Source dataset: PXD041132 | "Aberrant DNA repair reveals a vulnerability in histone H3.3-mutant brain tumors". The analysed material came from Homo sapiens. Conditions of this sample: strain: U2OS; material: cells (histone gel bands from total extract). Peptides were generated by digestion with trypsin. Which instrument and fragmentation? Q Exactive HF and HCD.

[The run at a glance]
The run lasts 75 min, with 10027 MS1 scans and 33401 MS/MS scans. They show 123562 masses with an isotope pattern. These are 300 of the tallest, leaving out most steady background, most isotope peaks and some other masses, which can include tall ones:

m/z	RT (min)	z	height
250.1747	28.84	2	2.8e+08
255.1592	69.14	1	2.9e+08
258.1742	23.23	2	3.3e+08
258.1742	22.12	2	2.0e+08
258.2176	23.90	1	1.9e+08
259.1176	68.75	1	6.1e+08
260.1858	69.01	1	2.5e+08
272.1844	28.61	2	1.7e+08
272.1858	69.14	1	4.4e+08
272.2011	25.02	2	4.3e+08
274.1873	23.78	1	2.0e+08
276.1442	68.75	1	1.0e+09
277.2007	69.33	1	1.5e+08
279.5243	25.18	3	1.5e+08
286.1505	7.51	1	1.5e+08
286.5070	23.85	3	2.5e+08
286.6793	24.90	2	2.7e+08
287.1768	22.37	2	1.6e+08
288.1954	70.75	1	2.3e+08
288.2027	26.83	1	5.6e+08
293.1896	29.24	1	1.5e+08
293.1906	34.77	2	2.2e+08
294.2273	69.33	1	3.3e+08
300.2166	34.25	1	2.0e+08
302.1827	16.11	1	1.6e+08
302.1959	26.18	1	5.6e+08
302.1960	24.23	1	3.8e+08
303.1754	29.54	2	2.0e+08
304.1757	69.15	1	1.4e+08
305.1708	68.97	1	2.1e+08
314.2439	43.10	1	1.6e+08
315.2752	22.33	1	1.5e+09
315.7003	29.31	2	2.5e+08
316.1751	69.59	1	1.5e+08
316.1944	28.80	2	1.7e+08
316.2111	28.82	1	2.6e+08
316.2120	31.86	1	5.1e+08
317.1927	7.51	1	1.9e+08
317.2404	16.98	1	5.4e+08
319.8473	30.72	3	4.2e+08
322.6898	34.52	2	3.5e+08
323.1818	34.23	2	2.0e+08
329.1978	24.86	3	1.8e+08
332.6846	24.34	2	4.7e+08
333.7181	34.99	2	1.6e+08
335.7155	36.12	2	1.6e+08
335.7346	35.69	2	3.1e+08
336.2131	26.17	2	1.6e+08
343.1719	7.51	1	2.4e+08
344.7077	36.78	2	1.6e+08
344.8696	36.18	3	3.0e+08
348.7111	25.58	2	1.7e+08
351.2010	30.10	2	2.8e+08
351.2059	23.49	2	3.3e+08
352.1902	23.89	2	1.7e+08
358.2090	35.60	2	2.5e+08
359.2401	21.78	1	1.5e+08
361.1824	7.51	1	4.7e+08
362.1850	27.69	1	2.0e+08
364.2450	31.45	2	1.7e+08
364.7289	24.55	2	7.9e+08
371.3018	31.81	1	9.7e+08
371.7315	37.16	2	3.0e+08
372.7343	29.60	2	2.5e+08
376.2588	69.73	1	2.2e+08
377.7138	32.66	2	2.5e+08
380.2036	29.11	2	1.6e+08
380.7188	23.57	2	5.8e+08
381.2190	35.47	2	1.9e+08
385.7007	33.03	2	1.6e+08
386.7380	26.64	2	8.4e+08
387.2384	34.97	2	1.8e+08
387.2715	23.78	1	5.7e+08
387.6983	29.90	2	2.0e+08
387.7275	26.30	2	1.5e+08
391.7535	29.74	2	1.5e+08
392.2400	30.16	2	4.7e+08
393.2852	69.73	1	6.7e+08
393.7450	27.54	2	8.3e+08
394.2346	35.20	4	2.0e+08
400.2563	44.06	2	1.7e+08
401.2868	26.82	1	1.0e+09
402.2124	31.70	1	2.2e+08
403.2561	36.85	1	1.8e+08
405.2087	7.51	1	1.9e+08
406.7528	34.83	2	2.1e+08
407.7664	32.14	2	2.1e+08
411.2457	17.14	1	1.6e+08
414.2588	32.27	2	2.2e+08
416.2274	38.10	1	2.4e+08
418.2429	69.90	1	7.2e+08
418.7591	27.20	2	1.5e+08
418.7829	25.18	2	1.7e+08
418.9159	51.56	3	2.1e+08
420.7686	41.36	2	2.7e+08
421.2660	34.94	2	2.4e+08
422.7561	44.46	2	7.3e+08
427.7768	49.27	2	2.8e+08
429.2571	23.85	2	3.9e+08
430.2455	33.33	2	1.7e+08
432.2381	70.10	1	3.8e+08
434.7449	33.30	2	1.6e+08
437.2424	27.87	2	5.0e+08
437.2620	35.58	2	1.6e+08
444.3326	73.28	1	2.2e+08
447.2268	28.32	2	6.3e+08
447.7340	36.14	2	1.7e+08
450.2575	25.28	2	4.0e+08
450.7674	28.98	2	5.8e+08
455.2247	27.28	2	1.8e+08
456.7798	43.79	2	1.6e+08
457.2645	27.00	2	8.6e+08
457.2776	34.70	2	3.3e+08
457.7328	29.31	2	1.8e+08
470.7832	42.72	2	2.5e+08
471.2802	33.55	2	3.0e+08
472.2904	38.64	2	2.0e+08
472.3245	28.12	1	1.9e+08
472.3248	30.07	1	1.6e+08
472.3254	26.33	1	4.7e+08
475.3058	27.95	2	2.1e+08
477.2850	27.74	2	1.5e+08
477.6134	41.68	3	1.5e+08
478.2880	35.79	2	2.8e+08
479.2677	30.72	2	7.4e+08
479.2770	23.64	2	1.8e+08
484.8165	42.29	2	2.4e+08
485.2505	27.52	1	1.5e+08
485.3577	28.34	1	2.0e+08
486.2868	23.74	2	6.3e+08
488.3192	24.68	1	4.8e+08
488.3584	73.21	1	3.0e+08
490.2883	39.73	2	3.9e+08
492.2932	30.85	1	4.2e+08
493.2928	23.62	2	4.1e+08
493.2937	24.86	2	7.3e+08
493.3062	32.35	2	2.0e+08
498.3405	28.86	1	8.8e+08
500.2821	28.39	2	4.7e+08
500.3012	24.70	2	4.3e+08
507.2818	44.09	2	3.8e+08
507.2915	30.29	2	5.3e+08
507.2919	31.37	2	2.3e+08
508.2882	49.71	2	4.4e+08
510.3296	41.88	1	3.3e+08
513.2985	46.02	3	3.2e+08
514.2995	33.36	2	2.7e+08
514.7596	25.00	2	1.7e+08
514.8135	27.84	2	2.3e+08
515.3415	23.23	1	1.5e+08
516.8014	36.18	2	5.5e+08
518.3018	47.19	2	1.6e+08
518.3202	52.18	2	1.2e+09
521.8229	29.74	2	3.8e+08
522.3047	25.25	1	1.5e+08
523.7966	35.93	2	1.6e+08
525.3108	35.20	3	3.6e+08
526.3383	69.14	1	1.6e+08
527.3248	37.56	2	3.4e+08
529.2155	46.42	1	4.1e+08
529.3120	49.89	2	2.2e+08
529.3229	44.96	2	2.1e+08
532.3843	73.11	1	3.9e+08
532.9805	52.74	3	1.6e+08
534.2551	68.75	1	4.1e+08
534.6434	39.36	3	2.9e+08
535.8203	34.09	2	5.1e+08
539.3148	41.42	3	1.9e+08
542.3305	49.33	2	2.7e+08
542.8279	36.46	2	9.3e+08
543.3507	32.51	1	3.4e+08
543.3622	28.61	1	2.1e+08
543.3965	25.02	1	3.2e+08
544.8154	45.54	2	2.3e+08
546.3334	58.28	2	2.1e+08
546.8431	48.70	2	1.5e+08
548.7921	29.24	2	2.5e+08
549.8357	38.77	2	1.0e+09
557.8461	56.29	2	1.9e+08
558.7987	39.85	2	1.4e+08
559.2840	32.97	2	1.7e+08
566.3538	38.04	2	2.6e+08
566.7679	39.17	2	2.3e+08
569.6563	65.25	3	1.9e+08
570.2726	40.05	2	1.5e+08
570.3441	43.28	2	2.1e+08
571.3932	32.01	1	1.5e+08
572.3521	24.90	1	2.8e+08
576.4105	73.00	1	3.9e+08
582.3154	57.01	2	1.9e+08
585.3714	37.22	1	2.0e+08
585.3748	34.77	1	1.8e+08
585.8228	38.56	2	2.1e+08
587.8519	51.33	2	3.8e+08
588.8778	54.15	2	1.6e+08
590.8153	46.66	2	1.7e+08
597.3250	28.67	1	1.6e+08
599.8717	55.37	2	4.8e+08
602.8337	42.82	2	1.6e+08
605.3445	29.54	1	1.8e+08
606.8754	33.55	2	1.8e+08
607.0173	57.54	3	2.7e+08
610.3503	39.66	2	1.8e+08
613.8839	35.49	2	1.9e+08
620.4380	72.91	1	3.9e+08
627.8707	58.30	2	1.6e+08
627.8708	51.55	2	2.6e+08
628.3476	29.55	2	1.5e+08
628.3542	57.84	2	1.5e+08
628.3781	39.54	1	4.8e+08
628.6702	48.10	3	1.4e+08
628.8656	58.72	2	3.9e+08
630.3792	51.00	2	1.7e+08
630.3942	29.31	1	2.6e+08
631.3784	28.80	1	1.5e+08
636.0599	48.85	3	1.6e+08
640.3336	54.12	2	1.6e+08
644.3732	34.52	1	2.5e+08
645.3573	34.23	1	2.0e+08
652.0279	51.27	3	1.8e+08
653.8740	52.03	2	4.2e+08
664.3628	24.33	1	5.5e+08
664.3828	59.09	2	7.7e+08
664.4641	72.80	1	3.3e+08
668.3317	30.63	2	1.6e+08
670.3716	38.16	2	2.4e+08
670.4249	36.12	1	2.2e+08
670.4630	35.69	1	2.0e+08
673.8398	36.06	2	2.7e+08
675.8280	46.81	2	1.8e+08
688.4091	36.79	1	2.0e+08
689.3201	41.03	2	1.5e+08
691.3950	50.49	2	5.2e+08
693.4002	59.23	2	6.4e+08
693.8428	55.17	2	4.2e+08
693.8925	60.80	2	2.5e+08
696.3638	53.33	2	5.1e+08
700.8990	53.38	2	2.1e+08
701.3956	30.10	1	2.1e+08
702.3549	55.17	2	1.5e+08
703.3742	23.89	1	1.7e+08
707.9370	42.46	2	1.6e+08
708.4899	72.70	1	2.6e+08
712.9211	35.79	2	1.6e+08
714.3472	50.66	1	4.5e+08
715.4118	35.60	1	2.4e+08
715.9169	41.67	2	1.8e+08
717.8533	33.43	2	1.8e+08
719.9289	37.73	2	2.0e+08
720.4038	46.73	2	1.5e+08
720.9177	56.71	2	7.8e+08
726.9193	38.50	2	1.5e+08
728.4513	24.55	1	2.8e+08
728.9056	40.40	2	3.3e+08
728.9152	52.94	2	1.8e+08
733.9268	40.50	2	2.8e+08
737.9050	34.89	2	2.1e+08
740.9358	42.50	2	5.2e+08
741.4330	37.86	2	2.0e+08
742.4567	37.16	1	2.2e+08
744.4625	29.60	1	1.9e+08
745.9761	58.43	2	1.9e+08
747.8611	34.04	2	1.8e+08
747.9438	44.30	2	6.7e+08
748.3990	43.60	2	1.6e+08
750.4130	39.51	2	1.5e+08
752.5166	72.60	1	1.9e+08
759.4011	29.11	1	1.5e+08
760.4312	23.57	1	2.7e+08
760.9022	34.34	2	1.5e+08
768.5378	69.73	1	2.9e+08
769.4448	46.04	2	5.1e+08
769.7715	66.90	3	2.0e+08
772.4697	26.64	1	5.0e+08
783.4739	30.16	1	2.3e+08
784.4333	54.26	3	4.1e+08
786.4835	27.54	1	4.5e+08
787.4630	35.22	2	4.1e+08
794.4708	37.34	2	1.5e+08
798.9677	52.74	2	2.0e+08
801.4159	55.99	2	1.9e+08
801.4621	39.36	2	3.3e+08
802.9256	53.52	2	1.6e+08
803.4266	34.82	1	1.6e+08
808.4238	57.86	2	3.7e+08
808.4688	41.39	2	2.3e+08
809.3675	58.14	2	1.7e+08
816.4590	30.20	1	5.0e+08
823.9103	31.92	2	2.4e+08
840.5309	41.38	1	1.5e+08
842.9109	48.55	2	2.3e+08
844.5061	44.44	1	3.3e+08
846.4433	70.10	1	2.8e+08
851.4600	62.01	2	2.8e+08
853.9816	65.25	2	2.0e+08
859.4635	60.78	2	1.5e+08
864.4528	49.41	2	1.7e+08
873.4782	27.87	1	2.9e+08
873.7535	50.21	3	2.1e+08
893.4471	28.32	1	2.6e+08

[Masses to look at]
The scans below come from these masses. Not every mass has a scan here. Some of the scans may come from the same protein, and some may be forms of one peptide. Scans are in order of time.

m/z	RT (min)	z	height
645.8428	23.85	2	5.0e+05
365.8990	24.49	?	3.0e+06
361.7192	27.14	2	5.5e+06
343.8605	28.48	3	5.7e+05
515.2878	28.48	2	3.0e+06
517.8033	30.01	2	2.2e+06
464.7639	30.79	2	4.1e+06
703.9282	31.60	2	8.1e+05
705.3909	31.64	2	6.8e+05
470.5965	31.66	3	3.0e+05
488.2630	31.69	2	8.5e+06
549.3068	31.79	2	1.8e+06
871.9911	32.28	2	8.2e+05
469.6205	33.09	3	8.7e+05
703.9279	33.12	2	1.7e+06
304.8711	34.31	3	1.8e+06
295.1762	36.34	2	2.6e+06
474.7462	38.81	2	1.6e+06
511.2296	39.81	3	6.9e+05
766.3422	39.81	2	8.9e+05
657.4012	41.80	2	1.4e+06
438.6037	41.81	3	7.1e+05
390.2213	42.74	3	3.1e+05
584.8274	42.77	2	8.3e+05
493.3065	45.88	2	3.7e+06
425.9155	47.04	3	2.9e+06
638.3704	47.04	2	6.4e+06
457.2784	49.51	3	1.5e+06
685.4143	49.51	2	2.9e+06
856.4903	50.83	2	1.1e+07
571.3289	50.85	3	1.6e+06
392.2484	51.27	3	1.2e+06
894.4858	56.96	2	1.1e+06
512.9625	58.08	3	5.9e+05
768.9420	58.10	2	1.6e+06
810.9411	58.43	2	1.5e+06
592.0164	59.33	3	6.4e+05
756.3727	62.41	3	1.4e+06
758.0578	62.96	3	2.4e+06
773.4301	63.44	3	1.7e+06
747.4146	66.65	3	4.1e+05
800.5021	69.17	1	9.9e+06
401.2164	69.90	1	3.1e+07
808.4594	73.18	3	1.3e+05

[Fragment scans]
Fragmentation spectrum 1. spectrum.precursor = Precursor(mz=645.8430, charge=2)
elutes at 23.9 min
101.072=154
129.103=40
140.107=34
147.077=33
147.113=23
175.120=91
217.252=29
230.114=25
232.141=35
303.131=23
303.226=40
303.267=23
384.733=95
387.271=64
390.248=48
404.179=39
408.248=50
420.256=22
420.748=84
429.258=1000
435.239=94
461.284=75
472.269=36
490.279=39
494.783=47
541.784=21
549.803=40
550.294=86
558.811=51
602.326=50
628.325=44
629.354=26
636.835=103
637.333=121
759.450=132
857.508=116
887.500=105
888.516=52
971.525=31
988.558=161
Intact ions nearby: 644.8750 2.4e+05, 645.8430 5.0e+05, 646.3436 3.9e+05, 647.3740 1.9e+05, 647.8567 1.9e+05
Best match: SSQTQNK(+56.03)ASRK - 0.85
Protein: Protein SET (SET, Q01105) (or a close relative)
Ion assignments: y_8 = 988.558, imm(Q) = 101.072, y_6 = 759.450, p-NH3++ = 637.333, y_7 = 887.500, p-H2O++ = 636.835, y_9-NH3++ = 550.294, y_4 = 461.284, y_9++ = 558.811, y_10++ = 602.326, y_3 = 390.248, y_8++ = 494.783, y_9-H2O++ = 549.803, y_1-H2O = 129.103, b_4 = 404.179, a_2 = 147.077, y_8-NH3 = 971.525, y_1 = 147.113, b_3 = 303.131

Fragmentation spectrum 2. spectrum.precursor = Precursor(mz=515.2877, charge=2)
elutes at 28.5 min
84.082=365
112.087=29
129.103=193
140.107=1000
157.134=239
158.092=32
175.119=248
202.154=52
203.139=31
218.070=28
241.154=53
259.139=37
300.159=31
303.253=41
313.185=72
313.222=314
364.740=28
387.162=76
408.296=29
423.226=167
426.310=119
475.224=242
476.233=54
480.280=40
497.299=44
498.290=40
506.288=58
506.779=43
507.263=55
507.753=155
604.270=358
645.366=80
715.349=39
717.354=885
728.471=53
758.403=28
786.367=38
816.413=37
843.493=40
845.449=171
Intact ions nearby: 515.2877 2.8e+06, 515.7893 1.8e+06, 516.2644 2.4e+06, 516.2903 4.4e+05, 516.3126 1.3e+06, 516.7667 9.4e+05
Best match: K(+56.03)KLEGGGER - 0.85
Protein: Histone H1.10 (H1-10, Q92522)
Ion assignments: y_7 = 717.354, imm(K-NH3) = 84.082, y_6 = 604.270, b_2 = 313.222, y_1 = 175.119, y_5 = 475.224, a_1 = 157.134, y_8 = 845.449, y_8++ = 423.226, b_3 = 426.310, p-H2O++ = 506.288, p-NH3++ = 506.779, y_1-NH3 = 158.092, imm(R-NH3) = 112.087, b_3-H2O = 408.296

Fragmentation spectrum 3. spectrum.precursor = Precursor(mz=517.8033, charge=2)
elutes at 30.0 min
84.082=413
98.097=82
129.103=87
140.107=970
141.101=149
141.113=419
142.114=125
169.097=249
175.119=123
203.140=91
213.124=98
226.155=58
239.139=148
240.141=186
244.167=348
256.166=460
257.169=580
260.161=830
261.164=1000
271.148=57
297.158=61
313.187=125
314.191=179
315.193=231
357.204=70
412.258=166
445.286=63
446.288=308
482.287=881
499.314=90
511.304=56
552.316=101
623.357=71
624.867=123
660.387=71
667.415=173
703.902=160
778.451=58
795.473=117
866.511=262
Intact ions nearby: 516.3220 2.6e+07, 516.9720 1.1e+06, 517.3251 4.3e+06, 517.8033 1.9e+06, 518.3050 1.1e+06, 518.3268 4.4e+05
Best match: APAQK(+56.03)APAPK - 0.90
Protein: Large ribosomal subunit protein eL14 (RPL14, P50914)
Ion assignments: y_9++ = 482.287, imm(K-NH3) = 84.082, y_2 = 244.167, y_8 = 866.511, b_2 = 169.097, y_6 = 667.415, y_4 = 412.258, a_2 = 141.101, y_7 = 795.473, b_5 = 552.316, y_1-H2O = 129.103, b_6 = 623.357, PAQ internal = 297.158, y_2-H2O = 226.155, y_7-NH3 = 778.451

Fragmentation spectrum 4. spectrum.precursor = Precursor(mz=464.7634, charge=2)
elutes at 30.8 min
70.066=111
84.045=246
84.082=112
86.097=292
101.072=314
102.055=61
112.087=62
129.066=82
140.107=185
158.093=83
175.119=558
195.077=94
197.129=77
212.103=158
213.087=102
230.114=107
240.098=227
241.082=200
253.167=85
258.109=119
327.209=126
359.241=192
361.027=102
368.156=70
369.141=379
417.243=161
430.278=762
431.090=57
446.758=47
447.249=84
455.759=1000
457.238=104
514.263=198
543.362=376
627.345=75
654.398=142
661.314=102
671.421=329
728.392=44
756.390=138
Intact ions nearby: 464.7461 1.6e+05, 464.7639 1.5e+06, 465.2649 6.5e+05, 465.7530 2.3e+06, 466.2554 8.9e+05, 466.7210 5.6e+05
Best match: QEQIAK(+56.03)R - 0.90
Protein: Small ribosomal subunit protein eS6 (RPS6, P62753)
Ion assignments: p-H2O++ = 455.759, y_3 = 430.278, y_1 = 175.119, b_3-NH3 = 369.141, y_4 = 543.362, y_5 = 671.421, a_1 = 101.072, imm(L/I) = 86.097, imm(E-H2O) = 84.045, b_2-H2O = 240.098, b_2-NH3 = 241.082, y_2 = 359.241, y_5-NH3 = 654.398, b_2 = 258.109, a_2 = 230.114, y_1-NH3 = 158.093, b_3-H2O = 368.156, imm(R-NH3) = 112.087, imm(E) = 102.055

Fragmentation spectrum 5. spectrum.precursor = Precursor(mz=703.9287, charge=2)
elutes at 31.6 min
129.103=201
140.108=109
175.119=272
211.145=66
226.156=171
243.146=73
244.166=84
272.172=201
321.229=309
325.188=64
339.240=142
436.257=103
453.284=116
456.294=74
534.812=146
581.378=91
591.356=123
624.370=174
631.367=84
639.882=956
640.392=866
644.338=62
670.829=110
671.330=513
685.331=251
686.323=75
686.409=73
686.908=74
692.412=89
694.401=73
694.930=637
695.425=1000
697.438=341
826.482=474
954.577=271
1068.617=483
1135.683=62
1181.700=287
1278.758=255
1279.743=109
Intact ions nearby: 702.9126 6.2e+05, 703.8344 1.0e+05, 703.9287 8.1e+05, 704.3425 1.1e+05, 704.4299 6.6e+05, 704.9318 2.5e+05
Best match: KPLNKEGK(+56.03)K(+56.03)PR - 0.85
Protein: Small ribosomal subunit protein eS6 (RPS6, P62753)
Ion assignments: y_10++ = 639.882, p-H2O++ = 694.930, y_8 = 1068.617, y_6 = 826.482, y_5 = 697.438, b_3-H2O = 321.229, y_9 = 1181.700, y_1 = 175.119, y_7 = 954.577, y_10 = 1278.758, y_2 = 272.172, b_2 = 226.156, y_8++ = 534.812, b_3 = 339.240, y_9++ = 591.356, b_4 = 453.284, b_4-NH3 = 436.257, b_5 = 581.378, b_6-H2O = 692.412, y_10-NH3++ = 631.367, y_3 = 456.294, NK internal = 243.146, PL internal = 211.145, PLN internal = 325.188, b_9 = 1135.683

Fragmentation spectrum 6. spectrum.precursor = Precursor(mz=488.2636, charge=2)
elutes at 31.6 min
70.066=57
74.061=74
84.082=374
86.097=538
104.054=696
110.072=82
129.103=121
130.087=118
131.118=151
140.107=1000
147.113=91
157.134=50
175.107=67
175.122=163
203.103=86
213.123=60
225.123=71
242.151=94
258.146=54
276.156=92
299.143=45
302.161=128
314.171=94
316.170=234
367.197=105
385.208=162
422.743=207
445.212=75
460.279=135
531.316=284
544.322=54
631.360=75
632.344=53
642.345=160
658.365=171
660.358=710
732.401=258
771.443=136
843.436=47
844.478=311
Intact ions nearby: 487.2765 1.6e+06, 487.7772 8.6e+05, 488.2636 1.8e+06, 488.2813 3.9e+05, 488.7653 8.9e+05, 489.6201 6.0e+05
Best match: MK(+56.03)EAK(+56.03)EK - 0.90
Protein: Small ribosomal subunit protein eS6 (RPS6, P62753)
Ion assignments: y_5 = 660.358, imm(M) = 104.054, imm(K-NH3) = 84.082, y_6 = 844.478, y_4 = 531.316, b_2 = 316.170, y_6++ = 422.743, K(+56.03)EA internal = 385.208, y_5-H2O = 642.345, y_3 = 460.279, y_1-H2O = 129.103, y_1-NH3 = 130.087, K(+56.03)EA-H2O internal = 367.197, K(+56.03)E internal = 314.171, y_2 = 276.156, y_1 = 147.113, b_3 = 445.212, y_2-H2O = 258.146, b_2-NH3 = 299.143

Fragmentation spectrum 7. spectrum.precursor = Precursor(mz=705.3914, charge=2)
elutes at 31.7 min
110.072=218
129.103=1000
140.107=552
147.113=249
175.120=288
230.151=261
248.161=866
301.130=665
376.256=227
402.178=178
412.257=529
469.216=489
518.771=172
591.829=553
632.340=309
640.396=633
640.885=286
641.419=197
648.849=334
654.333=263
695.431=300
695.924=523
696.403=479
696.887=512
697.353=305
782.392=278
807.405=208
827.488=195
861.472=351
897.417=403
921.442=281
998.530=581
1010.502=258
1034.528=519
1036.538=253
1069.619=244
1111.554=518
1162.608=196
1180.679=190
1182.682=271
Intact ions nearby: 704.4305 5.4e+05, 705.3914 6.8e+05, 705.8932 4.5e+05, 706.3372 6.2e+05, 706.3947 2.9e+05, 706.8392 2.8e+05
Best match: LNK(+56.03)HEENLKTK - 0.90
Protein: Large ribosomal subunit protein uL29 (RPL35, P42766)
Ion assignments: y_1-H2O = 129.103, y_2 = 248.161, y_8 = 998.530, y_9++ = 591.829, b_3 = 412.257, b_8 = 1034.528, p-NH3++ = 696.887, y_7 = 861.472, y_10++ = 648.849, b_10++ = 632.340, b_7 = 921.442, y_2-H2O = 230.151, y_1 = 147.113, y_3 = 376.256, imm(H) = 110.072, b_6 = 807.405

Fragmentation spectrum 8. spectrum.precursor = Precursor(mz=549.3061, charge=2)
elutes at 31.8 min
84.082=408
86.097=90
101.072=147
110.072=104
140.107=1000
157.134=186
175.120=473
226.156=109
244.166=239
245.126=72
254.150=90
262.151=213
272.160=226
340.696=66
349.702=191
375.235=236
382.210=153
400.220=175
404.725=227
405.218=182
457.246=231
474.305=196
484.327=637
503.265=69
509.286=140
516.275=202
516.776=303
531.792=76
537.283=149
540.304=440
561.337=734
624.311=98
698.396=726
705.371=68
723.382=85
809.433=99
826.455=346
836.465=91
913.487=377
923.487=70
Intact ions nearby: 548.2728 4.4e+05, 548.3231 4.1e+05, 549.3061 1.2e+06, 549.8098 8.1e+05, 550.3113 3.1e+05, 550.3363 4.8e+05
Best match: (+56.03)-KSQHSVLSR - 0.85
Protein: Syntaxin-3 (STX3, Q13277)
Ion assignments: y_5 = 561.337, y_6 = 698.396, y_1 = 175.120, p-H2O++ = 540.304, imm(K-NH3) = 84.082, y_8 = 913.487, y_7 = 826.455, a_2 = 244.166, y_3 = 375.235, y_8++ = 457.246, y_7-H2O++ = 404.725, b_2 = 272.160, y_2 = 262.151, y_4 = 474.305, y_6++ = 349.702, a_1 = 157.134, y_7-NH3++ = 405.218, b_3 = 400.220, b_3-H2O = 382.210, b_4 = 537.283, imm(Q) = 101.072, a_4 = 509.286, imm(H) = 110.072, y_7-NH3 = 809.433, b_5 = 624.311, b_7 = 836.465, imm(L/I) = 86.097, b_2-H2O = 254.150, b_6 = 723.382, y_2-NH3 = 245.126, b_6-H2O = 705.371, y_6-H2O++ = 340.696

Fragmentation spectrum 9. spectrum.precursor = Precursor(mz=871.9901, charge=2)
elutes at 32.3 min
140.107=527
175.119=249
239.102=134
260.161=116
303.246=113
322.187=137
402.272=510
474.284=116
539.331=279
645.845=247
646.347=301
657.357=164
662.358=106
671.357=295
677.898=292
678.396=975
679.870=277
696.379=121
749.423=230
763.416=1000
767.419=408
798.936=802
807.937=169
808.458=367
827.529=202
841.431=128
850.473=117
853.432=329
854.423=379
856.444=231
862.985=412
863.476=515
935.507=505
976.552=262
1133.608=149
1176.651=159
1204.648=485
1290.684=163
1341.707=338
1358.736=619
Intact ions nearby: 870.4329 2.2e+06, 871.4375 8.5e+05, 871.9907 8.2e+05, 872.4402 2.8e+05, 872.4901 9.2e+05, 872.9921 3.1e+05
Best match: RGAPAAATAPAPTAHK(+56.03)AK - 0.40
Protein: Histone H1.10 (H1-10, Q92522), if the peptide is right
Ion assignments: b_16++ = 763.416, b_17++ = 798.936, p-NH3++ = 863.476, y_3 = 402.272, b_11 = 935.507, b_14 = 1204.648, p-H2O++ = 862.985, b_9 = 767.419, b_15 = 1341.707, b_15++ = 671.357, y_4 = 539.331, y_9 = 976.552, a_14 = 1176.651, b_13 = 1133.608, HK(+56.03) internal = 322.187, b_8 = 696.379, b_15-H2O++ = 662.358

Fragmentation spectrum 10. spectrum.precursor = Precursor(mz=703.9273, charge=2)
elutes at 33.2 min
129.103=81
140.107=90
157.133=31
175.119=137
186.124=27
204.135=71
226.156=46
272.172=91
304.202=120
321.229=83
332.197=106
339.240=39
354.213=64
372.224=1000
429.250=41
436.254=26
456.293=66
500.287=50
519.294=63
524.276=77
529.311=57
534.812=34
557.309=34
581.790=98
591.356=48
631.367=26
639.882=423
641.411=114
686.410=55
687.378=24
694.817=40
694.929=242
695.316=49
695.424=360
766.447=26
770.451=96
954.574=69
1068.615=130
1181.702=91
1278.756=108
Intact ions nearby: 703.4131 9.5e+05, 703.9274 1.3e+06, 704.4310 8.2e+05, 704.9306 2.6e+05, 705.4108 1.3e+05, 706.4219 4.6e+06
The same precursor as scan 5, but 2 min later. A modification may sit on another residue here, which would move the fragments between the two sites. Recurring here: that scan's y_3, y_7, y_8, y_8++, y_9, y_9++, y_10 and y_10++.
Best match: KPLNK(+56.03)EGKK(+56.03)PR - 0.90
Protein: Small ribosomal subunit protein eS6 (RPS6, P62753)
Ion assignments: y_10++ = 639.882, p-H2O++ = 694.929, y_1 = 175.119, y_8 = 1068.615, y_5 = 641.411, y_10 = 1278.756, y_6 = 770.451, y_9 = 1181.702, y_2 = 272.172, b_3-H2O = 321.229, y_7 = 954.574, y_3 = 456.293, y_9++ = 591.356, b_2 = 226.156, b_3 = 339.240, y_8++ = 534.812, GK internal = 186.124, b_4-NH3 = 436.254, b_6 = 766.447, y_10-NH3++ = 631.367

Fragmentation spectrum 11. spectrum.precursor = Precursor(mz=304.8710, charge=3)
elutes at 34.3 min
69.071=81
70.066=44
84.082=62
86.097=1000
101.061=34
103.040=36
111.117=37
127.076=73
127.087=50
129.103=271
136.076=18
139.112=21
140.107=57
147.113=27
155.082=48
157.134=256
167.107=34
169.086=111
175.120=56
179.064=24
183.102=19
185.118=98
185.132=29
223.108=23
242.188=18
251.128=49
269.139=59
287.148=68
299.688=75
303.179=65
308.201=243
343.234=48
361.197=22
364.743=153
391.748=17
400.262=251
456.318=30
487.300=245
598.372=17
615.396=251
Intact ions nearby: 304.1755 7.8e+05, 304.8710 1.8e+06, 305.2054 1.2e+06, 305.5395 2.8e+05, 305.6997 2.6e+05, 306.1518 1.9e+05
Best match: IALKK(+56.03)QR - 0.90
Protein: Small ribosomal subunit protein eS6 (RPS6, P62753)
Ion assignments: imm(L/I) = 86.097, a_2 = 157.134, y_4 = 615.396, y_6++ = 400.262, y_3 = 487.300, y_4++ = 308.201, y_5++ = 364.743, y_4-NH3++ = 299.688, y_2 = 303.179, imm(K-NH3) = 84.082, y_1 = 175.120, LK internal = 242.188, y_4-NH3 = 598.372, y_6-NH3++ = 391.748

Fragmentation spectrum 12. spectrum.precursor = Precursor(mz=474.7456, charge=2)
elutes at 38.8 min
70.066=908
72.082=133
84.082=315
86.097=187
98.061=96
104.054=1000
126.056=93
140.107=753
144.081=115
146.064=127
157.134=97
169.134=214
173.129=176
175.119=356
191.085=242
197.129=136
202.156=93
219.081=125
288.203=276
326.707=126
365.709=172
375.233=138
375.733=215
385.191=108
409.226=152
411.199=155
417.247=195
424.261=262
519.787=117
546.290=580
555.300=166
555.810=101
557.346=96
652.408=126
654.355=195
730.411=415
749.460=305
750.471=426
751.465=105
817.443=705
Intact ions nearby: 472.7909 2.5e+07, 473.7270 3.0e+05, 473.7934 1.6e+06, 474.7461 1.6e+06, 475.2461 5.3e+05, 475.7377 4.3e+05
Best match: MSK(+56.03)EELR - 0.90
Protein: 3'-5' exoribonuclease 1 (ERI1, Q8IV48)
Ion assignments: imm(M) = 104.054, y_6 = 817.443, y_4 = 546.290, y_5 = 730.411, y_1 = 175.119, y_2 = 288.203, a_2 = 191.085, y_3 = 417.247, imm(L/I) = 86.097, y_5++ = 365.709, y_6++ = 409.226, b_2 = 219.081, b_3-H2O = 385.191

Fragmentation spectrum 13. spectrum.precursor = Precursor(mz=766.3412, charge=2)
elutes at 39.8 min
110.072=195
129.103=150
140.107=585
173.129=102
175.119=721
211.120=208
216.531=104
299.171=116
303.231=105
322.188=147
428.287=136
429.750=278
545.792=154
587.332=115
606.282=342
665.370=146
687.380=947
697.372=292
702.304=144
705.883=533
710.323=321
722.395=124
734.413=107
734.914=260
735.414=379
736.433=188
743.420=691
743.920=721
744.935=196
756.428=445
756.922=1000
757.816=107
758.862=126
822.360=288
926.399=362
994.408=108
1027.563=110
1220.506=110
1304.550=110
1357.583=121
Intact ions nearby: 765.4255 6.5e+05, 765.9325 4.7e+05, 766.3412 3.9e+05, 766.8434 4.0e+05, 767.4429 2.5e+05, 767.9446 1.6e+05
Best match: ARYFGDTDMYHR - 0.99
Protein: DnaJ homolog subfamily B member 12 (DNAJB12, Q9NXW2)
Ion assignments: y_1 = 175.119, b_8 = 926.399, y_4 = 606.282, b_6 = 710.323, y_6 = 822.360, b_2-NH3 = 211.120, imm(H) = 110.072, b_11 = 1357.583, y_10 = 1304.550, b_10 = 1220.506, y_8 = 994.408

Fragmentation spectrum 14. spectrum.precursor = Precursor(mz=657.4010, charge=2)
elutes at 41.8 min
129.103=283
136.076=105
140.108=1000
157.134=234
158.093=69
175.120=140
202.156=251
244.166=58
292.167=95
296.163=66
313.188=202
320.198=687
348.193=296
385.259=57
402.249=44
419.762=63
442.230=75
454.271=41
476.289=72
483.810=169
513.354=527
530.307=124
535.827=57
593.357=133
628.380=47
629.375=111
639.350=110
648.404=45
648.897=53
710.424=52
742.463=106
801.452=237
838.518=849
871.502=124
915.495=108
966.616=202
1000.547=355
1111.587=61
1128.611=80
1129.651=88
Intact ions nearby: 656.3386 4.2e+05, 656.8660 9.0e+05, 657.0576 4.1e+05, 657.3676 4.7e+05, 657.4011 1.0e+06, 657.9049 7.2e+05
Best match: K(+56.03)YKPLDLRPK - 0.80
Protein: Large ribosomal subunit protein uL29 (RPL35, P42766), if the peptide is right
Ion assignments: y_7 = 838.518, a_2 = 320.198, y_4 = 513.354, b_2 = 348.193, y_1-H2O = 129.103, b_6 = 801.452, a_1 = 157.134, y_8 = 966.616, y_8++ = 483.810, imm(Y) = 136.076, YK internal = 292.167, b_3 = 476.289, y_7++ = 419.762, y_2 = 244.166, b_8++ = 535.827, y_5 = 628.380, p-H2O++ = 648.404, KPLD internal = 454.271

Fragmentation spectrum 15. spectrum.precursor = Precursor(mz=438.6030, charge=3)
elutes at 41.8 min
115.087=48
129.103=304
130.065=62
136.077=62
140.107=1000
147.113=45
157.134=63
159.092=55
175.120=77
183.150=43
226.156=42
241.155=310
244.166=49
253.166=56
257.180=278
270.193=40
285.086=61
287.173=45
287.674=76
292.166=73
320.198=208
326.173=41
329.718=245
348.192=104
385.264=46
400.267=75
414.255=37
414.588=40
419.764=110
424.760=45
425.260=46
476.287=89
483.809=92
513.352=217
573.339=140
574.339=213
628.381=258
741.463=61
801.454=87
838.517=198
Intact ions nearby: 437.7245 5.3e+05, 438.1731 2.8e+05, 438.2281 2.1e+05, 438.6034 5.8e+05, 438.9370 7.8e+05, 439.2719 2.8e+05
Best match: K(+56.03)YKPLDLRPK - 0.70; (+56.03)-KYKPLDLRPK - 0.10; KYK(+56.03)PLDLRPK - 0.05
Localization is not certain.
Protein: Large ribosomal subunit protein uL29 (RPL35, P42766)
Ion assignments for the leading candidate: y_1-H2O = 129.103, y_4++ = 257.180, y_5 = 628.381, y_4 = 513.352, a_2 = 320.198, y_7 = 838.517, b_4 = 573.339, y_7++ = 419.764, b_2 = 348.192, y_8++ = 483.809, b_3 = 476.287, b_6 = 801.454, y_3 = 400.267, YK internal = 292.166, a_1 = 157.134, imm(Y) = 136.077, y_6 = 741.463, y_2 = 244.166, b_4++ = 287.173, y_1 = 147.113, y_2-H2O = 226.156, PLD internal = 326.173, LR internal = 270.193

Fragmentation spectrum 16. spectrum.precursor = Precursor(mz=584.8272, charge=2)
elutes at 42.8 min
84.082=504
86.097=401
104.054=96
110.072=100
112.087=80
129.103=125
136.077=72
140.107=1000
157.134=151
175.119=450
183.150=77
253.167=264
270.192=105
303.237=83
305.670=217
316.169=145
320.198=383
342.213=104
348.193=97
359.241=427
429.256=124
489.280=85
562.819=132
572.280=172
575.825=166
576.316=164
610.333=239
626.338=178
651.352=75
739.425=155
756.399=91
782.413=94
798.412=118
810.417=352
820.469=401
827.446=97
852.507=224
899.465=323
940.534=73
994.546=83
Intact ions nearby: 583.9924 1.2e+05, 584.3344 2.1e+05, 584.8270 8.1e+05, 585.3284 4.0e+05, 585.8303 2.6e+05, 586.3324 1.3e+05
Best match: LRTFYEK(+56.03)R - 0.90
Protein: Small ribosomal subunit protein eS6 (RPS6, P62753)
Ion assignments: y_1 = 175.119, y_2 = 359.241, imm(L/I) = 86.097, b_6 = 810.417, y_6 = 899.465, b_2-NH3 = 253.167, p-H2O++ = 575.825, p-NH3++ = 576.316, y_5 = 798.412, b_2 = 270.192, y_2-NH3 = 342.213, b_7 = 994.546, imm(R-NH3) = 112.087, y_4 = 651.352, imm(Y) = 136.077

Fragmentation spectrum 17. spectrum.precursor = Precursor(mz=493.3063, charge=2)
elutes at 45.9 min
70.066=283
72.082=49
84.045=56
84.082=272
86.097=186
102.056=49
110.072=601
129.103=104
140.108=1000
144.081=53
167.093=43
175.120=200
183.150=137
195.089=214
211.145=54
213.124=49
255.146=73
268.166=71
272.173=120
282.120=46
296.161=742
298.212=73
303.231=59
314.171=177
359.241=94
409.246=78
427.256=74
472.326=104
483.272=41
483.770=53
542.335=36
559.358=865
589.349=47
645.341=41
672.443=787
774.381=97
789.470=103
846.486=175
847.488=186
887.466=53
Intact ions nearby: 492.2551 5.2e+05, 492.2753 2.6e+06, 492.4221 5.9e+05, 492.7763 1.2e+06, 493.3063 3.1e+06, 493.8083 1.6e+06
Best match: IAELSAIIR - 0.95
Protein: Janus kinase and microtubule-interacting protein 3 (JAKMIP3, Q5VZ66)
Ion assignments: y_5 = 559.358, y_6 = 672.443, b_3-H2O = 296.161, y_1 = 175.120, imm(L/I) = 86.097, b_3 = 314.171, y_4 = 472.326, b_4-H2O = 409.246, b_4 = 427.256, AII internal = 298.212, imm(E-H2O) = 84.045, imm(E) = 102.056, y_5-NH3 = 542.335
Likely also present: HGSLGFLPR (2+, m/z 492.27): b_2 = 195.089, y_2 = 272.173, b_3 = 282.120, y_5 = 589.349, y_7 = 789.470, y_8 = 846.486

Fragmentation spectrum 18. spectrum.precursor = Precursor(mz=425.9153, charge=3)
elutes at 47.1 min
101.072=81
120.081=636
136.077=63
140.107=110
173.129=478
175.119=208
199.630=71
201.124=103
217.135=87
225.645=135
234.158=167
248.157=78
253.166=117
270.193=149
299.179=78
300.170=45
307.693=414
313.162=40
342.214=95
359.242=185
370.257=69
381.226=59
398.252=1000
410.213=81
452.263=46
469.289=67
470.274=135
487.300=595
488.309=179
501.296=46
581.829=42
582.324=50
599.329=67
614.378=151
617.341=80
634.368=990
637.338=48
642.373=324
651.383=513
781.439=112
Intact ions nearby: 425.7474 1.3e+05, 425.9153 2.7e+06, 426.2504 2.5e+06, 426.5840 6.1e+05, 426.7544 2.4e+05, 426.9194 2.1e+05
Best match: LRQPFFQK(+56.03)R - 0.90
Protein: Protein SET (SET, Q01105) (or a close relative)
Ion assignments: b_3 = 398.252, y_4 = 634.368, imm(F) = 120.081, y_3 = 487.300, b_5 = 642.373, y_1 = 175.119, y_2 = 359.242, a_5 = 614.378, b_2 = 270.193, y_3-NH3 = 470.274, b_2-NH3 = 253.166, y_5 = 781.439, y_2-NH3 = 342.214, imm(Q) = 101.072, y_4-NH3 = 617.341, b_4++ = 248.157, b_3++ = 199.630, a_3 = 370.257, y_3-H2O = 469.289, b_3-NH3 = 381.226, y_8++ = 581.829

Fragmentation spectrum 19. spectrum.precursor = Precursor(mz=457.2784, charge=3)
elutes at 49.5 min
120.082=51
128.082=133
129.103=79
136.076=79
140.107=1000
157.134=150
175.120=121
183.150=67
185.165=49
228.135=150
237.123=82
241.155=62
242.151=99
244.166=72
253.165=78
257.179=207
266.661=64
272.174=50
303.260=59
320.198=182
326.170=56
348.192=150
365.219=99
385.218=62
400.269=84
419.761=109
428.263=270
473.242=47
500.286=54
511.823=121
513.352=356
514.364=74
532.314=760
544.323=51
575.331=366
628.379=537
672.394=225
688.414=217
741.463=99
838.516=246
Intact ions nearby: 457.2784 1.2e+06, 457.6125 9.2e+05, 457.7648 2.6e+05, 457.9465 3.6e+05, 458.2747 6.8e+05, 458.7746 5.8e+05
Best match: K(+56.03)YK(+56.03)PLDLRPK - 0.85; (+56.03)-KYK(+56.03)PLDLRPK - 0.05
Localization is not certain.
Protein: Large ribosomal subunit protein uL29 (RPL35, P42766)
Ion assignments for the leading candidate: b_3 = 532.314, y_5 = 628.379, y_4 = 513.352, y_7 = 838.516, y_4++ = 257.179, a_2 = 320.198, a_1 = 157.134, b_2 = 348.192, y_8++ = 511.823, y_7++ = 419.761, y_6 = 741.463, y_3 = 400.269, y_1-H2O = 129.103, imm(Y) = 136.076, y_2 = 244.166, b_3++ = 266.661, DLR internal = 385.218, PLD internal = 326.170

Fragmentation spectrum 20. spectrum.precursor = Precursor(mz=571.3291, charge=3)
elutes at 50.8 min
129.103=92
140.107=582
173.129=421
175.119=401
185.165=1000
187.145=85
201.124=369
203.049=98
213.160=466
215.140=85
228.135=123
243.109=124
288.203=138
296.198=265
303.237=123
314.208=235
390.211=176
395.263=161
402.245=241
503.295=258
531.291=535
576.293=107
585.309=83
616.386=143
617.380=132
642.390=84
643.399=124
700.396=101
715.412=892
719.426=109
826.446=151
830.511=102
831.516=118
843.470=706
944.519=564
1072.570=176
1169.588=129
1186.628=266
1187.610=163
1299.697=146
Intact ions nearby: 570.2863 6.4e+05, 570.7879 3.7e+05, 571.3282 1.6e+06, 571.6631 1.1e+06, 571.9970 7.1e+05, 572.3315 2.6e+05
Best match: VLTVINQTQK(+56.03)ENLR - 0.90
Protein: Large ribosomal subunit protein uL29 (RPL35, P42766)
Ion assignments: a_2 = 185.165, y_5 = 715.412, y_6 = 843.470, y_7 = 944.519, y_4 = 531.291, b_2 = 213.160, TV-CO internal = 173.129, y_1 = 175.119, TV internal = 201.124, y_9 = 1186.628, b_3-H2O = 296.198, y_3 = 402.245, b_3 = 314.208, y_8 = 1072.570, b_4-H2O = 395.263, y_6-NH3 = 826.446, y_10 = 1299.697, y_2 = 288.203, y_9-NH3 = 1169.588, NQ internal = 243.109, IN internal = 228.135, LT-CO internal = 187.145, LT internal = 215.140

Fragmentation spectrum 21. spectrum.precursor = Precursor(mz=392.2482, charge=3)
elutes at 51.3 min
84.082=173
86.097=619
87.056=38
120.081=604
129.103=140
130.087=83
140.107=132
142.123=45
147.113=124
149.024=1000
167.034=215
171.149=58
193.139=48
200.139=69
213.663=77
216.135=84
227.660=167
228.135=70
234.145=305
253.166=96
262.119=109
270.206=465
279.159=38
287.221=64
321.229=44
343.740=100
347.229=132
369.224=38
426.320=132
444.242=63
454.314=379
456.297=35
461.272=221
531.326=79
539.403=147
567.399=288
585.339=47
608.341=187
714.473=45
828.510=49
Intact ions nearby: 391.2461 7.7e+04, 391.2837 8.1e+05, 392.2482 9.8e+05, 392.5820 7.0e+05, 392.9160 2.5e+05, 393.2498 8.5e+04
Best match: IRK(+56.03)LFNLSK - 0.90
Protein: Small ribosomal subunit protein eS6 (RPS6, P62753)
Ion assignments: imm(L/I) = 86.097, imm(F) = 120.081, b_3 = 454.314, y_2 = 234.145, b_4 = 567.399, y_4 = 461.272, y_5 = 608.341, imm(K-NH3) = 84.082, b_3++ = 227.660, a_4 = 539.403, y_1-H2O = 129.103, y_3 = 347.229, a_3 = 426.320, y_1 = 147.113, FN internal = 262.119, b_2-NH3 = 253.166, y_2-H2O = 216.135, y_1-NH3 = 130.087, y_8++ = 531.326, NL internal = 228.135, NL-CO internal = 200.139, y_4-NH3 = 444.242, b_6 = 828.510, b_5 = 714.473, imm(N) = 87.056

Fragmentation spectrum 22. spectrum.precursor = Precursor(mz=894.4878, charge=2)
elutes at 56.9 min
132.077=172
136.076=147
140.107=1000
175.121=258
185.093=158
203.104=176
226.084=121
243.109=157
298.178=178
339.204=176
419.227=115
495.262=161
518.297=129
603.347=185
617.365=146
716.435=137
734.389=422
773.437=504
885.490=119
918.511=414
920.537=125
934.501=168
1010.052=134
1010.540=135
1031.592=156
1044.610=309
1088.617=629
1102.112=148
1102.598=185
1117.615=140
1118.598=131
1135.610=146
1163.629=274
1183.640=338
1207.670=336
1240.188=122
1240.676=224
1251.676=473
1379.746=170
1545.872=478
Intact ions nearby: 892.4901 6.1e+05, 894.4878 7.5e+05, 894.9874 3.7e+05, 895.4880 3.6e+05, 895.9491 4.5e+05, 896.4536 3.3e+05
Best match: NQPGK(+56.03)YSQLVVETIR - 0.85
Protein: Histone H1.10 (H1-10, Q92522)
Ion assignments: y_13++ = 773.437, y_13 = 1545.872, y_10 = 1207.670, y_9 = 1044.610, y_1 = 175.121, PGK(+56.03) internal = 339.204, b_2 = 243.109, imm(Y) = 136.076, y_5 = 617.365, y_6 = 716.435, y_4 = 518.297, b_2-NH3 = 226.084, p-H2O++ = 885.490

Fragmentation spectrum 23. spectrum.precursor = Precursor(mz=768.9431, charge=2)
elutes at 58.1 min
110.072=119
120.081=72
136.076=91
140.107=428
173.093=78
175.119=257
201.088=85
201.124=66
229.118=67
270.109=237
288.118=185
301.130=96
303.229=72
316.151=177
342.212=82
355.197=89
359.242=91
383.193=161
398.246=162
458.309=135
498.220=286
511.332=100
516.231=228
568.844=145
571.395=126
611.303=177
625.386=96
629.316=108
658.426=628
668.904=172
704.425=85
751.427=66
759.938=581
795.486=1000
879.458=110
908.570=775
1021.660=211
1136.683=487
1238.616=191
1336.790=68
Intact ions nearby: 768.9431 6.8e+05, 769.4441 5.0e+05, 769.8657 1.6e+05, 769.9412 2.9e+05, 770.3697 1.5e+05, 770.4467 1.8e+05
Best match: EASIDILHSIVK(+56.03)R - 0.90
Protein: 26S proteasome non-ATPase regulatory subunit 11 (PSMD11, O00231)
Ion assignments: y_6 = 795.486, y_7 = 908.570, y_5 = 658.426, p-H2O++ = 759.938, y_9 = 1136.683, b_5-H2O = 498.220, y_1 = 175.119, b_3-H2O = 270.109, b_5 = 516.231, y_8 = 1021.660, b_3 = 288.118, b_6-H2O = 611.303, SID internal = 316.151, y_11++ = 668.904, y_6++ = 398.246, b_4-H2O = 383.193, y_9++ = 568.844, y_3 = 458.309, y_4 = 571.395, imm(H) = 110.072, b_8 = 879.458, b_6 = 629.316, y_8++ = 511.332, y_10++ = 625.386, y_2 = 359.242, y_12++ = 704.425, b_2 = 201.088, y_2-NH3 = 342.212, a_2 = 173.093, y_11 = 1336.790, ID internal = 229.118, SI internal = 201.124

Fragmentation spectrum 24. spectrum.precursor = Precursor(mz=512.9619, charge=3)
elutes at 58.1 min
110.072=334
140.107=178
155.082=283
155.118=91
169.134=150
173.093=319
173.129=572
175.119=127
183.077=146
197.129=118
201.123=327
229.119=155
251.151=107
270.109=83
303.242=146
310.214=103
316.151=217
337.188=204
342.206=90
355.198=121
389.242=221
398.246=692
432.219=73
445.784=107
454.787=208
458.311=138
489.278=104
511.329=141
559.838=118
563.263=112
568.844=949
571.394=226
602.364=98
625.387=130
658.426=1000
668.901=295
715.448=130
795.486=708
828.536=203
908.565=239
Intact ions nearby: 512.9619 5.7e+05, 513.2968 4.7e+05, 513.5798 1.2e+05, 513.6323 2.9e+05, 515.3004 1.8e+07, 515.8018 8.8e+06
Same neutral mass as scan 23, at another charge and at about the same time. The peaks in common include scan 23's y_5, y_6, y_6++, y_7, y_8++, y_9++, y_10++ and y_11++.
Best match: EASIDILHSIVK(+56.03)R - 0.85
Protein: 26S proteasome non-ATPase regulatory subunit 11 (PSMD11, O00231)
Ion assignments: y_5 = 658.426, y_9++ = 568.844, y_6 = 795.486, y_6++ = 398.246, SI-CO internal = 173.129, imm(H) = 110.072, SI internal = 201.123, a_2 = 173.093, y_11++ = 668.901, y_7 = 908.565, y_4 = 571.394, y_6-H2O++ = 389.242, SID internal = 316.151, y_7++ = 454.787, ID internal = 229.119, b_2-H2O = 183.077, y_8++ = 511.329, y_3 = 458.311, y_10++ = 625.387, y_1 = 175.119, y_9-H2O++ = 559.838, y_7-H2O++ = 445.784, LH internal = 251.151, b_3-H2O = 270.109

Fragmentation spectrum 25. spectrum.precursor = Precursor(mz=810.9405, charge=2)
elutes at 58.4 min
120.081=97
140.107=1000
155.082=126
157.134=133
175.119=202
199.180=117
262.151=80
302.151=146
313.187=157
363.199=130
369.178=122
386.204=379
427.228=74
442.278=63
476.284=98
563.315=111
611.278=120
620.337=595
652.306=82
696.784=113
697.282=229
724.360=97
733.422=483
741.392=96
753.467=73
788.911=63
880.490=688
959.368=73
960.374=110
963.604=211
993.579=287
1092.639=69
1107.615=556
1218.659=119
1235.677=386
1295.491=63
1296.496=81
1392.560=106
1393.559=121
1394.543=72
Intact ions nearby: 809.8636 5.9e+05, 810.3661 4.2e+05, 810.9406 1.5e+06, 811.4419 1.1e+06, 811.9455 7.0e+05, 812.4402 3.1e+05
Best match: SNK(+56.03)QNLFLGSLTSR - 0.90
Protein: Mitochondrial import inner membrane translocase subunit TIM50 (TIMM50, Q3ZCQ8)
Ion assignments: y_8 = 880.490, y_6 = 620.337, y_10 = 1107.615, y_7 = 733.422, y_11 = 1235.677, b_3 = 386.204, y_9 = 993.579, y_1 = 175.119, K(+56.03)Q internal = 313.187, y_3 = 363.199, b_3-NH3 = 369.178, b_5-NH3 = 611.278, y_11-NH3 = 1218.659, y_5 = 563.315, y_4 = 476.284, b_6-NH3 = 724.360, imm(F) = 120.081, b_6 = 741.392, y_2 = 262.151, NK(+56.03)Q internal = 427.228

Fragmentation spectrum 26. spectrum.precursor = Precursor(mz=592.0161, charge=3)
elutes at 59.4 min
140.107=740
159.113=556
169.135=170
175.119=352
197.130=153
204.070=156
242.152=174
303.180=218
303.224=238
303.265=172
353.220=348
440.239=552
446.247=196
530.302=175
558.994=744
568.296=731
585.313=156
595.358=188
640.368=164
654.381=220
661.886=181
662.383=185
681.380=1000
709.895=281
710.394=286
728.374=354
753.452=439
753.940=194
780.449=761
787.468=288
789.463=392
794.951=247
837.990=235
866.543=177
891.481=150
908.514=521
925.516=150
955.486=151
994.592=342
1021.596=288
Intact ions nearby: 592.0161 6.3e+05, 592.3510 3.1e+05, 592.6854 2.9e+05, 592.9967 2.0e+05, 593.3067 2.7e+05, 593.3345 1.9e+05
Best match: none found

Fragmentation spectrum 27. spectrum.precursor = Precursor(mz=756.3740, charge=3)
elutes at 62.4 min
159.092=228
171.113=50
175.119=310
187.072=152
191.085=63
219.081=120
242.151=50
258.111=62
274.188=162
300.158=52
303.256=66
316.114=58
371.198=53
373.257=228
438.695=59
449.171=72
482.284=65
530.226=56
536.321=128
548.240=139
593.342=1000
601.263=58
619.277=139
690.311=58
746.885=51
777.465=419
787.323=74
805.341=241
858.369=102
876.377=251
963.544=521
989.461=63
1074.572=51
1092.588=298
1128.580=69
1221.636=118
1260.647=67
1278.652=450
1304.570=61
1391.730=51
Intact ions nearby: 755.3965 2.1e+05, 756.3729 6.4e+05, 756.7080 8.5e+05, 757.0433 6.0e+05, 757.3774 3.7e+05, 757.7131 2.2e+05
Best match: M(+15.99)ATEVAADALGEEWK(+56.03)GYVVR - 0.90
Protein: Small ribosomal subunit protein eS6 (RPS6, P62753)
Ion assignments: y_5 = 593.342, y_7 = 963.544, y_10 = 1278.652, y_6 = 777.465, y_1 = 175.119, y_8 = 1092.588, b_9 = 876.377, b_8 = 805.341, y_3 = 373.257, imm(W) = 159.092, y_2 = 274.188, AD internal = 187.072, b_6 = 619.277, b_5 = 548.240, y_4 = 536.321, b_2 = 219.081, y_9 = 1221.636, b_9-H2O = 858.369, b_4 = 449.171, y_10-H2O = 1260.647, b_10 = 989.461, a_2 = 191.085, AAD internal = 258.111, b_13 = 1304.570, b_7 = 690.311, b_6-H2O = 601.263, GEE internal = 316.114, b_5-H2O = 530.226, EVA internal = 300.158, y_8-H2O = 1074.572, y_11 = 1391.730, VA internal = 171.113, K(+56.03)G internal = 242.151

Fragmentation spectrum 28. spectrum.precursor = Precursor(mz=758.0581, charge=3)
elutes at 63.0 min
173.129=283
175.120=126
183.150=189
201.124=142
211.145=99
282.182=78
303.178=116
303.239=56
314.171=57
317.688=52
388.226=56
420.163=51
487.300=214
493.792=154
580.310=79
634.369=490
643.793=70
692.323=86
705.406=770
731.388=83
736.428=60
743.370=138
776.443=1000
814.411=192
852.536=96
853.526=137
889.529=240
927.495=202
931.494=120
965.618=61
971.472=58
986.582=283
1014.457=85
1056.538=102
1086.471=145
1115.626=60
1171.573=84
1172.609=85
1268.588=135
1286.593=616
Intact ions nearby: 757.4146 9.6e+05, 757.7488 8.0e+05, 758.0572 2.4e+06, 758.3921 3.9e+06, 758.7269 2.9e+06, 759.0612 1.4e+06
Best match: TVLEHYALEDDPLAAFK(+56.03)QR - 0.90
Protein: Mitochondrial import inner membrane translocase subunit TIM50 (TIMM50, Q3ZCQ8)
Ion assignments: y_6 = 776.443, y_5 = 705.406, b_11 = 1286.593, y_4 = 634.369, a_2 = 173.129, y_8 = 986.582, y_7 = 889.529, y_3 = 487.300, b_8 = 927.495, b_7 = 814.411, PL-CO internal = 183.150, y_8++ = 493.792, b_2 = 201.124, b_6 = 743.370, b_11-H2O = 1268.588, y_1 = 175.120, y_2 = 303.178, b_9 = 1056.538, PL internal = 211.145, b_12++ = 692.323, b_10 = 1171.573, b_5 = 580.310, PLA internal = 282.182, y_16-NH3++ = 971.472, ALE internal = 314.171, y_4++ = 317.688

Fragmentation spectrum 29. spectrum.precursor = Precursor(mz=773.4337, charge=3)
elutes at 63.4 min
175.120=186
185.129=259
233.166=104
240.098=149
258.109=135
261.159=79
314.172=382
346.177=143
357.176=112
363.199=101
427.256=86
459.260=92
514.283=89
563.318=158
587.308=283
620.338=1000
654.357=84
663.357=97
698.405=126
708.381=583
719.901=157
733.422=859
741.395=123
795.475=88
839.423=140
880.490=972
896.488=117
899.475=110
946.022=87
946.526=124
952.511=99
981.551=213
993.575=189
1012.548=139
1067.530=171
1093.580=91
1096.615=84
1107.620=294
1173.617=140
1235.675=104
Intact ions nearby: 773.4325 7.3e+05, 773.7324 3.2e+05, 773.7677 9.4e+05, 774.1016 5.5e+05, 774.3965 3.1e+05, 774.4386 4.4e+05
Compared with scan 25, this peptide measures about 697.41 Da heavier. The peaks in common include that scan's y_3, y_5, y_6, y_7, y_8, y_9, y_10 and y_11.
Best match: LAELSK(+56.03)SNK(+56.03)QNLFLGSLTSR - 0.85
Protein: Mitochondrial import inner membrane translocase subunit TIM50 (TIMM50, Q3ZCQ8)
Ion assignments: y_6 = 620.338, y_8 = 880.490, y_7 = 733.422, b_3 = 314.172, y_10 = 1107.620, b_2 = 185.129, y_9 = 993.575, y_1 = 175.120, y_5 = 563.318, b_12++ = 719.901, y_3-NH3 = 346.177, b_6 = 698.405, y_11 = 1235.675, LF-CO internal = 233.166, y_3 = 363.199, b_11++ = 663.357, y_4-NH3 = 459.260, b_5 = 514.283, b_4 = 427.256, b_11-H2O++ = 654.357, LF internal = 261.159

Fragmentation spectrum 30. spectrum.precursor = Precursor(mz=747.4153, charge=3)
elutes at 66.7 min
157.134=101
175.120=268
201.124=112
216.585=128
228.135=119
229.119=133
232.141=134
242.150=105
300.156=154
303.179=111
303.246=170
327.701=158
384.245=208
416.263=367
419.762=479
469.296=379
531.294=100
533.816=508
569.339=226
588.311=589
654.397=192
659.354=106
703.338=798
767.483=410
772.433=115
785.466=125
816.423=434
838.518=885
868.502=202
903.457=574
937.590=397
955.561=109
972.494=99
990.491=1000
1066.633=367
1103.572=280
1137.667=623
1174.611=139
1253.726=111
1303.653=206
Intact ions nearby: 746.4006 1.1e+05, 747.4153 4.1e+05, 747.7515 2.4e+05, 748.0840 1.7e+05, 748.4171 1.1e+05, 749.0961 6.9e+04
Best match: RAIEK(+56.03)LAVEALSSLDGDLAGR - 0.90
Protein: Creatine kinase B-type (CKB, P12277)
Ion assignments: y_10 = 990.491, b_7 = 838.518, y_7 = 703.338, b_10 = 1137.667, y_6 = 588.311, y_9 = 903.457, b_9++ = 533.816, b_7++ = 419.762, y_8 = 816.423, b_6 = 767.483, b_8 = 937.590, b_8++ = 469.296, y_4 = 416.263, b_9 = 1066.633, y_11 = 1103.572, y_1 = 175.120, b_10++ = 569.339, b_6++ = 384.245, y_13 = 1303.653, b_5 = 654.397, b_5++ = 327.701, AVE internal = 300.156, y_12 = 1174.611, y_2 = 232.141, VE internal = 229.119, LS internal = 201.124, y_3 = 303.179, LAG internal = 242.150, y_5 = 531.294

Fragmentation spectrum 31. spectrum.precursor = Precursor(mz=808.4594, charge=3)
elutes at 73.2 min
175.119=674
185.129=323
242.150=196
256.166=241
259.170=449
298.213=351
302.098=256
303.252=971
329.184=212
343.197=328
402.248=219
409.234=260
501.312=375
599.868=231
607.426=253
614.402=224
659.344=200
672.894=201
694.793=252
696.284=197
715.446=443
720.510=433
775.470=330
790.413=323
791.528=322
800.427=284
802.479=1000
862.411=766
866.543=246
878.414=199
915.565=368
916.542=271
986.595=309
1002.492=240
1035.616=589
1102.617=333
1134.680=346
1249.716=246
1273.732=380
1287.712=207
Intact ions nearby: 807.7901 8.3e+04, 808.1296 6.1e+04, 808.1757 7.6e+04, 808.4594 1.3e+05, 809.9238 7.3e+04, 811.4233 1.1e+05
Best match: none found

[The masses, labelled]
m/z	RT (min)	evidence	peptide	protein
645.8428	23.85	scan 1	SSQTQNK(+56.03)ASRK	SET (or a close relative)
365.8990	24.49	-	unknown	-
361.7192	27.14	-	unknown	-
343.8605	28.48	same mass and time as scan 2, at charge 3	K(+56.03)KLEGGGER	H1-10
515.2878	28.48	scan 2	K(+56.03)KLEGGGER	H1-10
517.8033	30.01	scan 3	APAQK(+56.03)APAPK	RPL14
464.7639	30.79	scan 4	QEQIAK(+56.03)R	RPS6
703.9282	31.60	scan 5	KPLNKEGK(+56.03)K(+56.03)PR	RPS6
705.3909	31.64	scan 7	LNK(+56.03)HEENLKTK	RPL35
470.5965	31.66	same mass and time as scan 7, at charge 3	LNK(+56.03)HEENLKTK	RPL35
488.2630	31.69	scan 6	MK(+56.03)EAK(+56.03)EK	RPS6
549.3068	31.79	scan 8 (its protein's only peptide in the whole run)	(+56.03)-KSQHSVLSR	STX3 (rests on one peptide)
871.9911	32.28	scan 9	RGAPAAATAPAPTAHK(+56.03)AK (only a guess)	H1-10, if the peptide is right
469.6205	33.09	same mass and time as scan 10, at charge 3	KPLNK(+56.03)EGKK(+56.03)PR	RPS6
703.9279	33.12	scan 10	KPLNK(+56.03)EGKK(+56.03)PR	RPS6
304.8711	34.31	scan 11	IALKK(+56.03)QR	RPS6
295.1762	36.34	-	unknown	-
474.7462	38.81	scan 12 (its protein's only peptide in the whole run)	MSK(+56.03)EELR	ERI1 (rests on one peptide)
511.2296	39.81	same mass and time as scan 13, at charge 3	ARYFGDTDMYHR	DNAJB12
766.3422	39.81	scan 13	ARYFGDTDMYHR	DNAJB12
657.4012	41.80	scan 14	K(+56.03)YKPLDLRPK (uncertain)	RPL35, if the peptide is right
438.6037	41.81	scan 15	K(+56.03)YKPLDLRPK (site uncertain)	RPL35
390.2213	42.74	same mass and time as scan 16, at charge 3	LRTFYEK(+56.03)R	RPS6
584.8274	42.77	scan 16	LRTFYEK(+56.03)R	RPS6
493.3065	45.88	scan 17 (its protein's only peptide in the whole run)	IAELSAIIR	JAKMIP3 (rests on one peptide)
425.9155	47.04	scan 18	LRQPFFQK(+56.03)R	SET (or a close relative)
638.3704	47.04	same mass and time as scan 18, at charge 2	LRQPFFQK(+56.03)R	SET (or a close relative)
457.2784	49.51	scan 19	K(+56.03)YK(+56.03)PLDLRPK (site uncertain)	RPL35
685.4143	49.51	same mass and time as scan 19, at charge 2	K(+56.03)YK(+56.03)PLDLRPK (site uncertain)	RPL35
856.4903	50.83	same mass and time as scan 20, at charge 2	VLTVINQTQK(+56.03)ENLR	RPL35
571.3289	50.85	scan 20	VLTVINQTQK(+56.03)ENLR	RPL35
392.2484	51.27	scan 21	IRK(+56.03)LFNLSK	RPS6
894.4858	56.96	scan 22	NQPGK(+56.03)YSQLVVETIR	H1-10
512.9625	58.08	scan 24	EASIDILHSIVK(+56.03)R	PSMD11
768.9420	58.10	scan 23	EASIDILHSIVK(+56.03)R	PSMD11
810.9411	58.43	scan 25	SNK(+56.03)QNLFLGSLTSR	TIMM50
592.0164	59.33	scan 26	unknown	-
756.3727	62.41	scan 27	M(+15.99)ATEVAADALGEEWK(+56.03)GYVVR	RPS6
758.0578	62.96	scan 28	TVLEHYALEDDPLAAFK(+56.03)QR	TIMM50
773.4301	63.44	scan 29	LAELSK(+56.03)SNK(+56.03)QNLFLGSLTSR	TIMM50
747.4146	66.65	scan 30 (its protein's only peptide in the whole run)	RAIEK(+56.03)LAVEALSSLDGDLAGR	CKB (rests on one peptide)
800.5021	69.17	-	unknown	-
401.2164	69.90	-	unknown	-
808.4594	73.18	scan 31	unknown	-

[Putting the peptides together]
- Scans 1 and 18: 2 peptides of Protein SET (SET, Q01105). These scans cover residues 76-84 and 183-193 of its 290 residues. Each could also come from a close relative.
- Scans 2 and 22: 2 peptides of Histone H1.10 (H1-10, Q92522). These scans cover residues 43-57 and 119-127 of its 213 residues. Scan 9 may belong here too.
- Scans 4, 5, 6, 10, 11, 16, 21 and 27: 7 peptides of Small ribosomal subunit protein eS6 (RPS6, P62753). These scans cover residues 24-51, 141-149, 160-170, 192-198, 217-223 and 225-231 of its 249 residues.
- Scans 7, 15, 19 and 20: 3 peptides of Large ribosomal subunit protein uL29 (RPL35, P42766). These scans cover residues 57-70, 77-86 and 95-105 of its 123 residues. Scan 14 may belong here too.
- Scans 25, 28 and 29: 3 peptides of Mitochondrial import inner membrane translocase subunit TIM50 (TIMM50, Q3ZCQ8). These scans cover residues 296-314 and 326-345 of its 353 residues.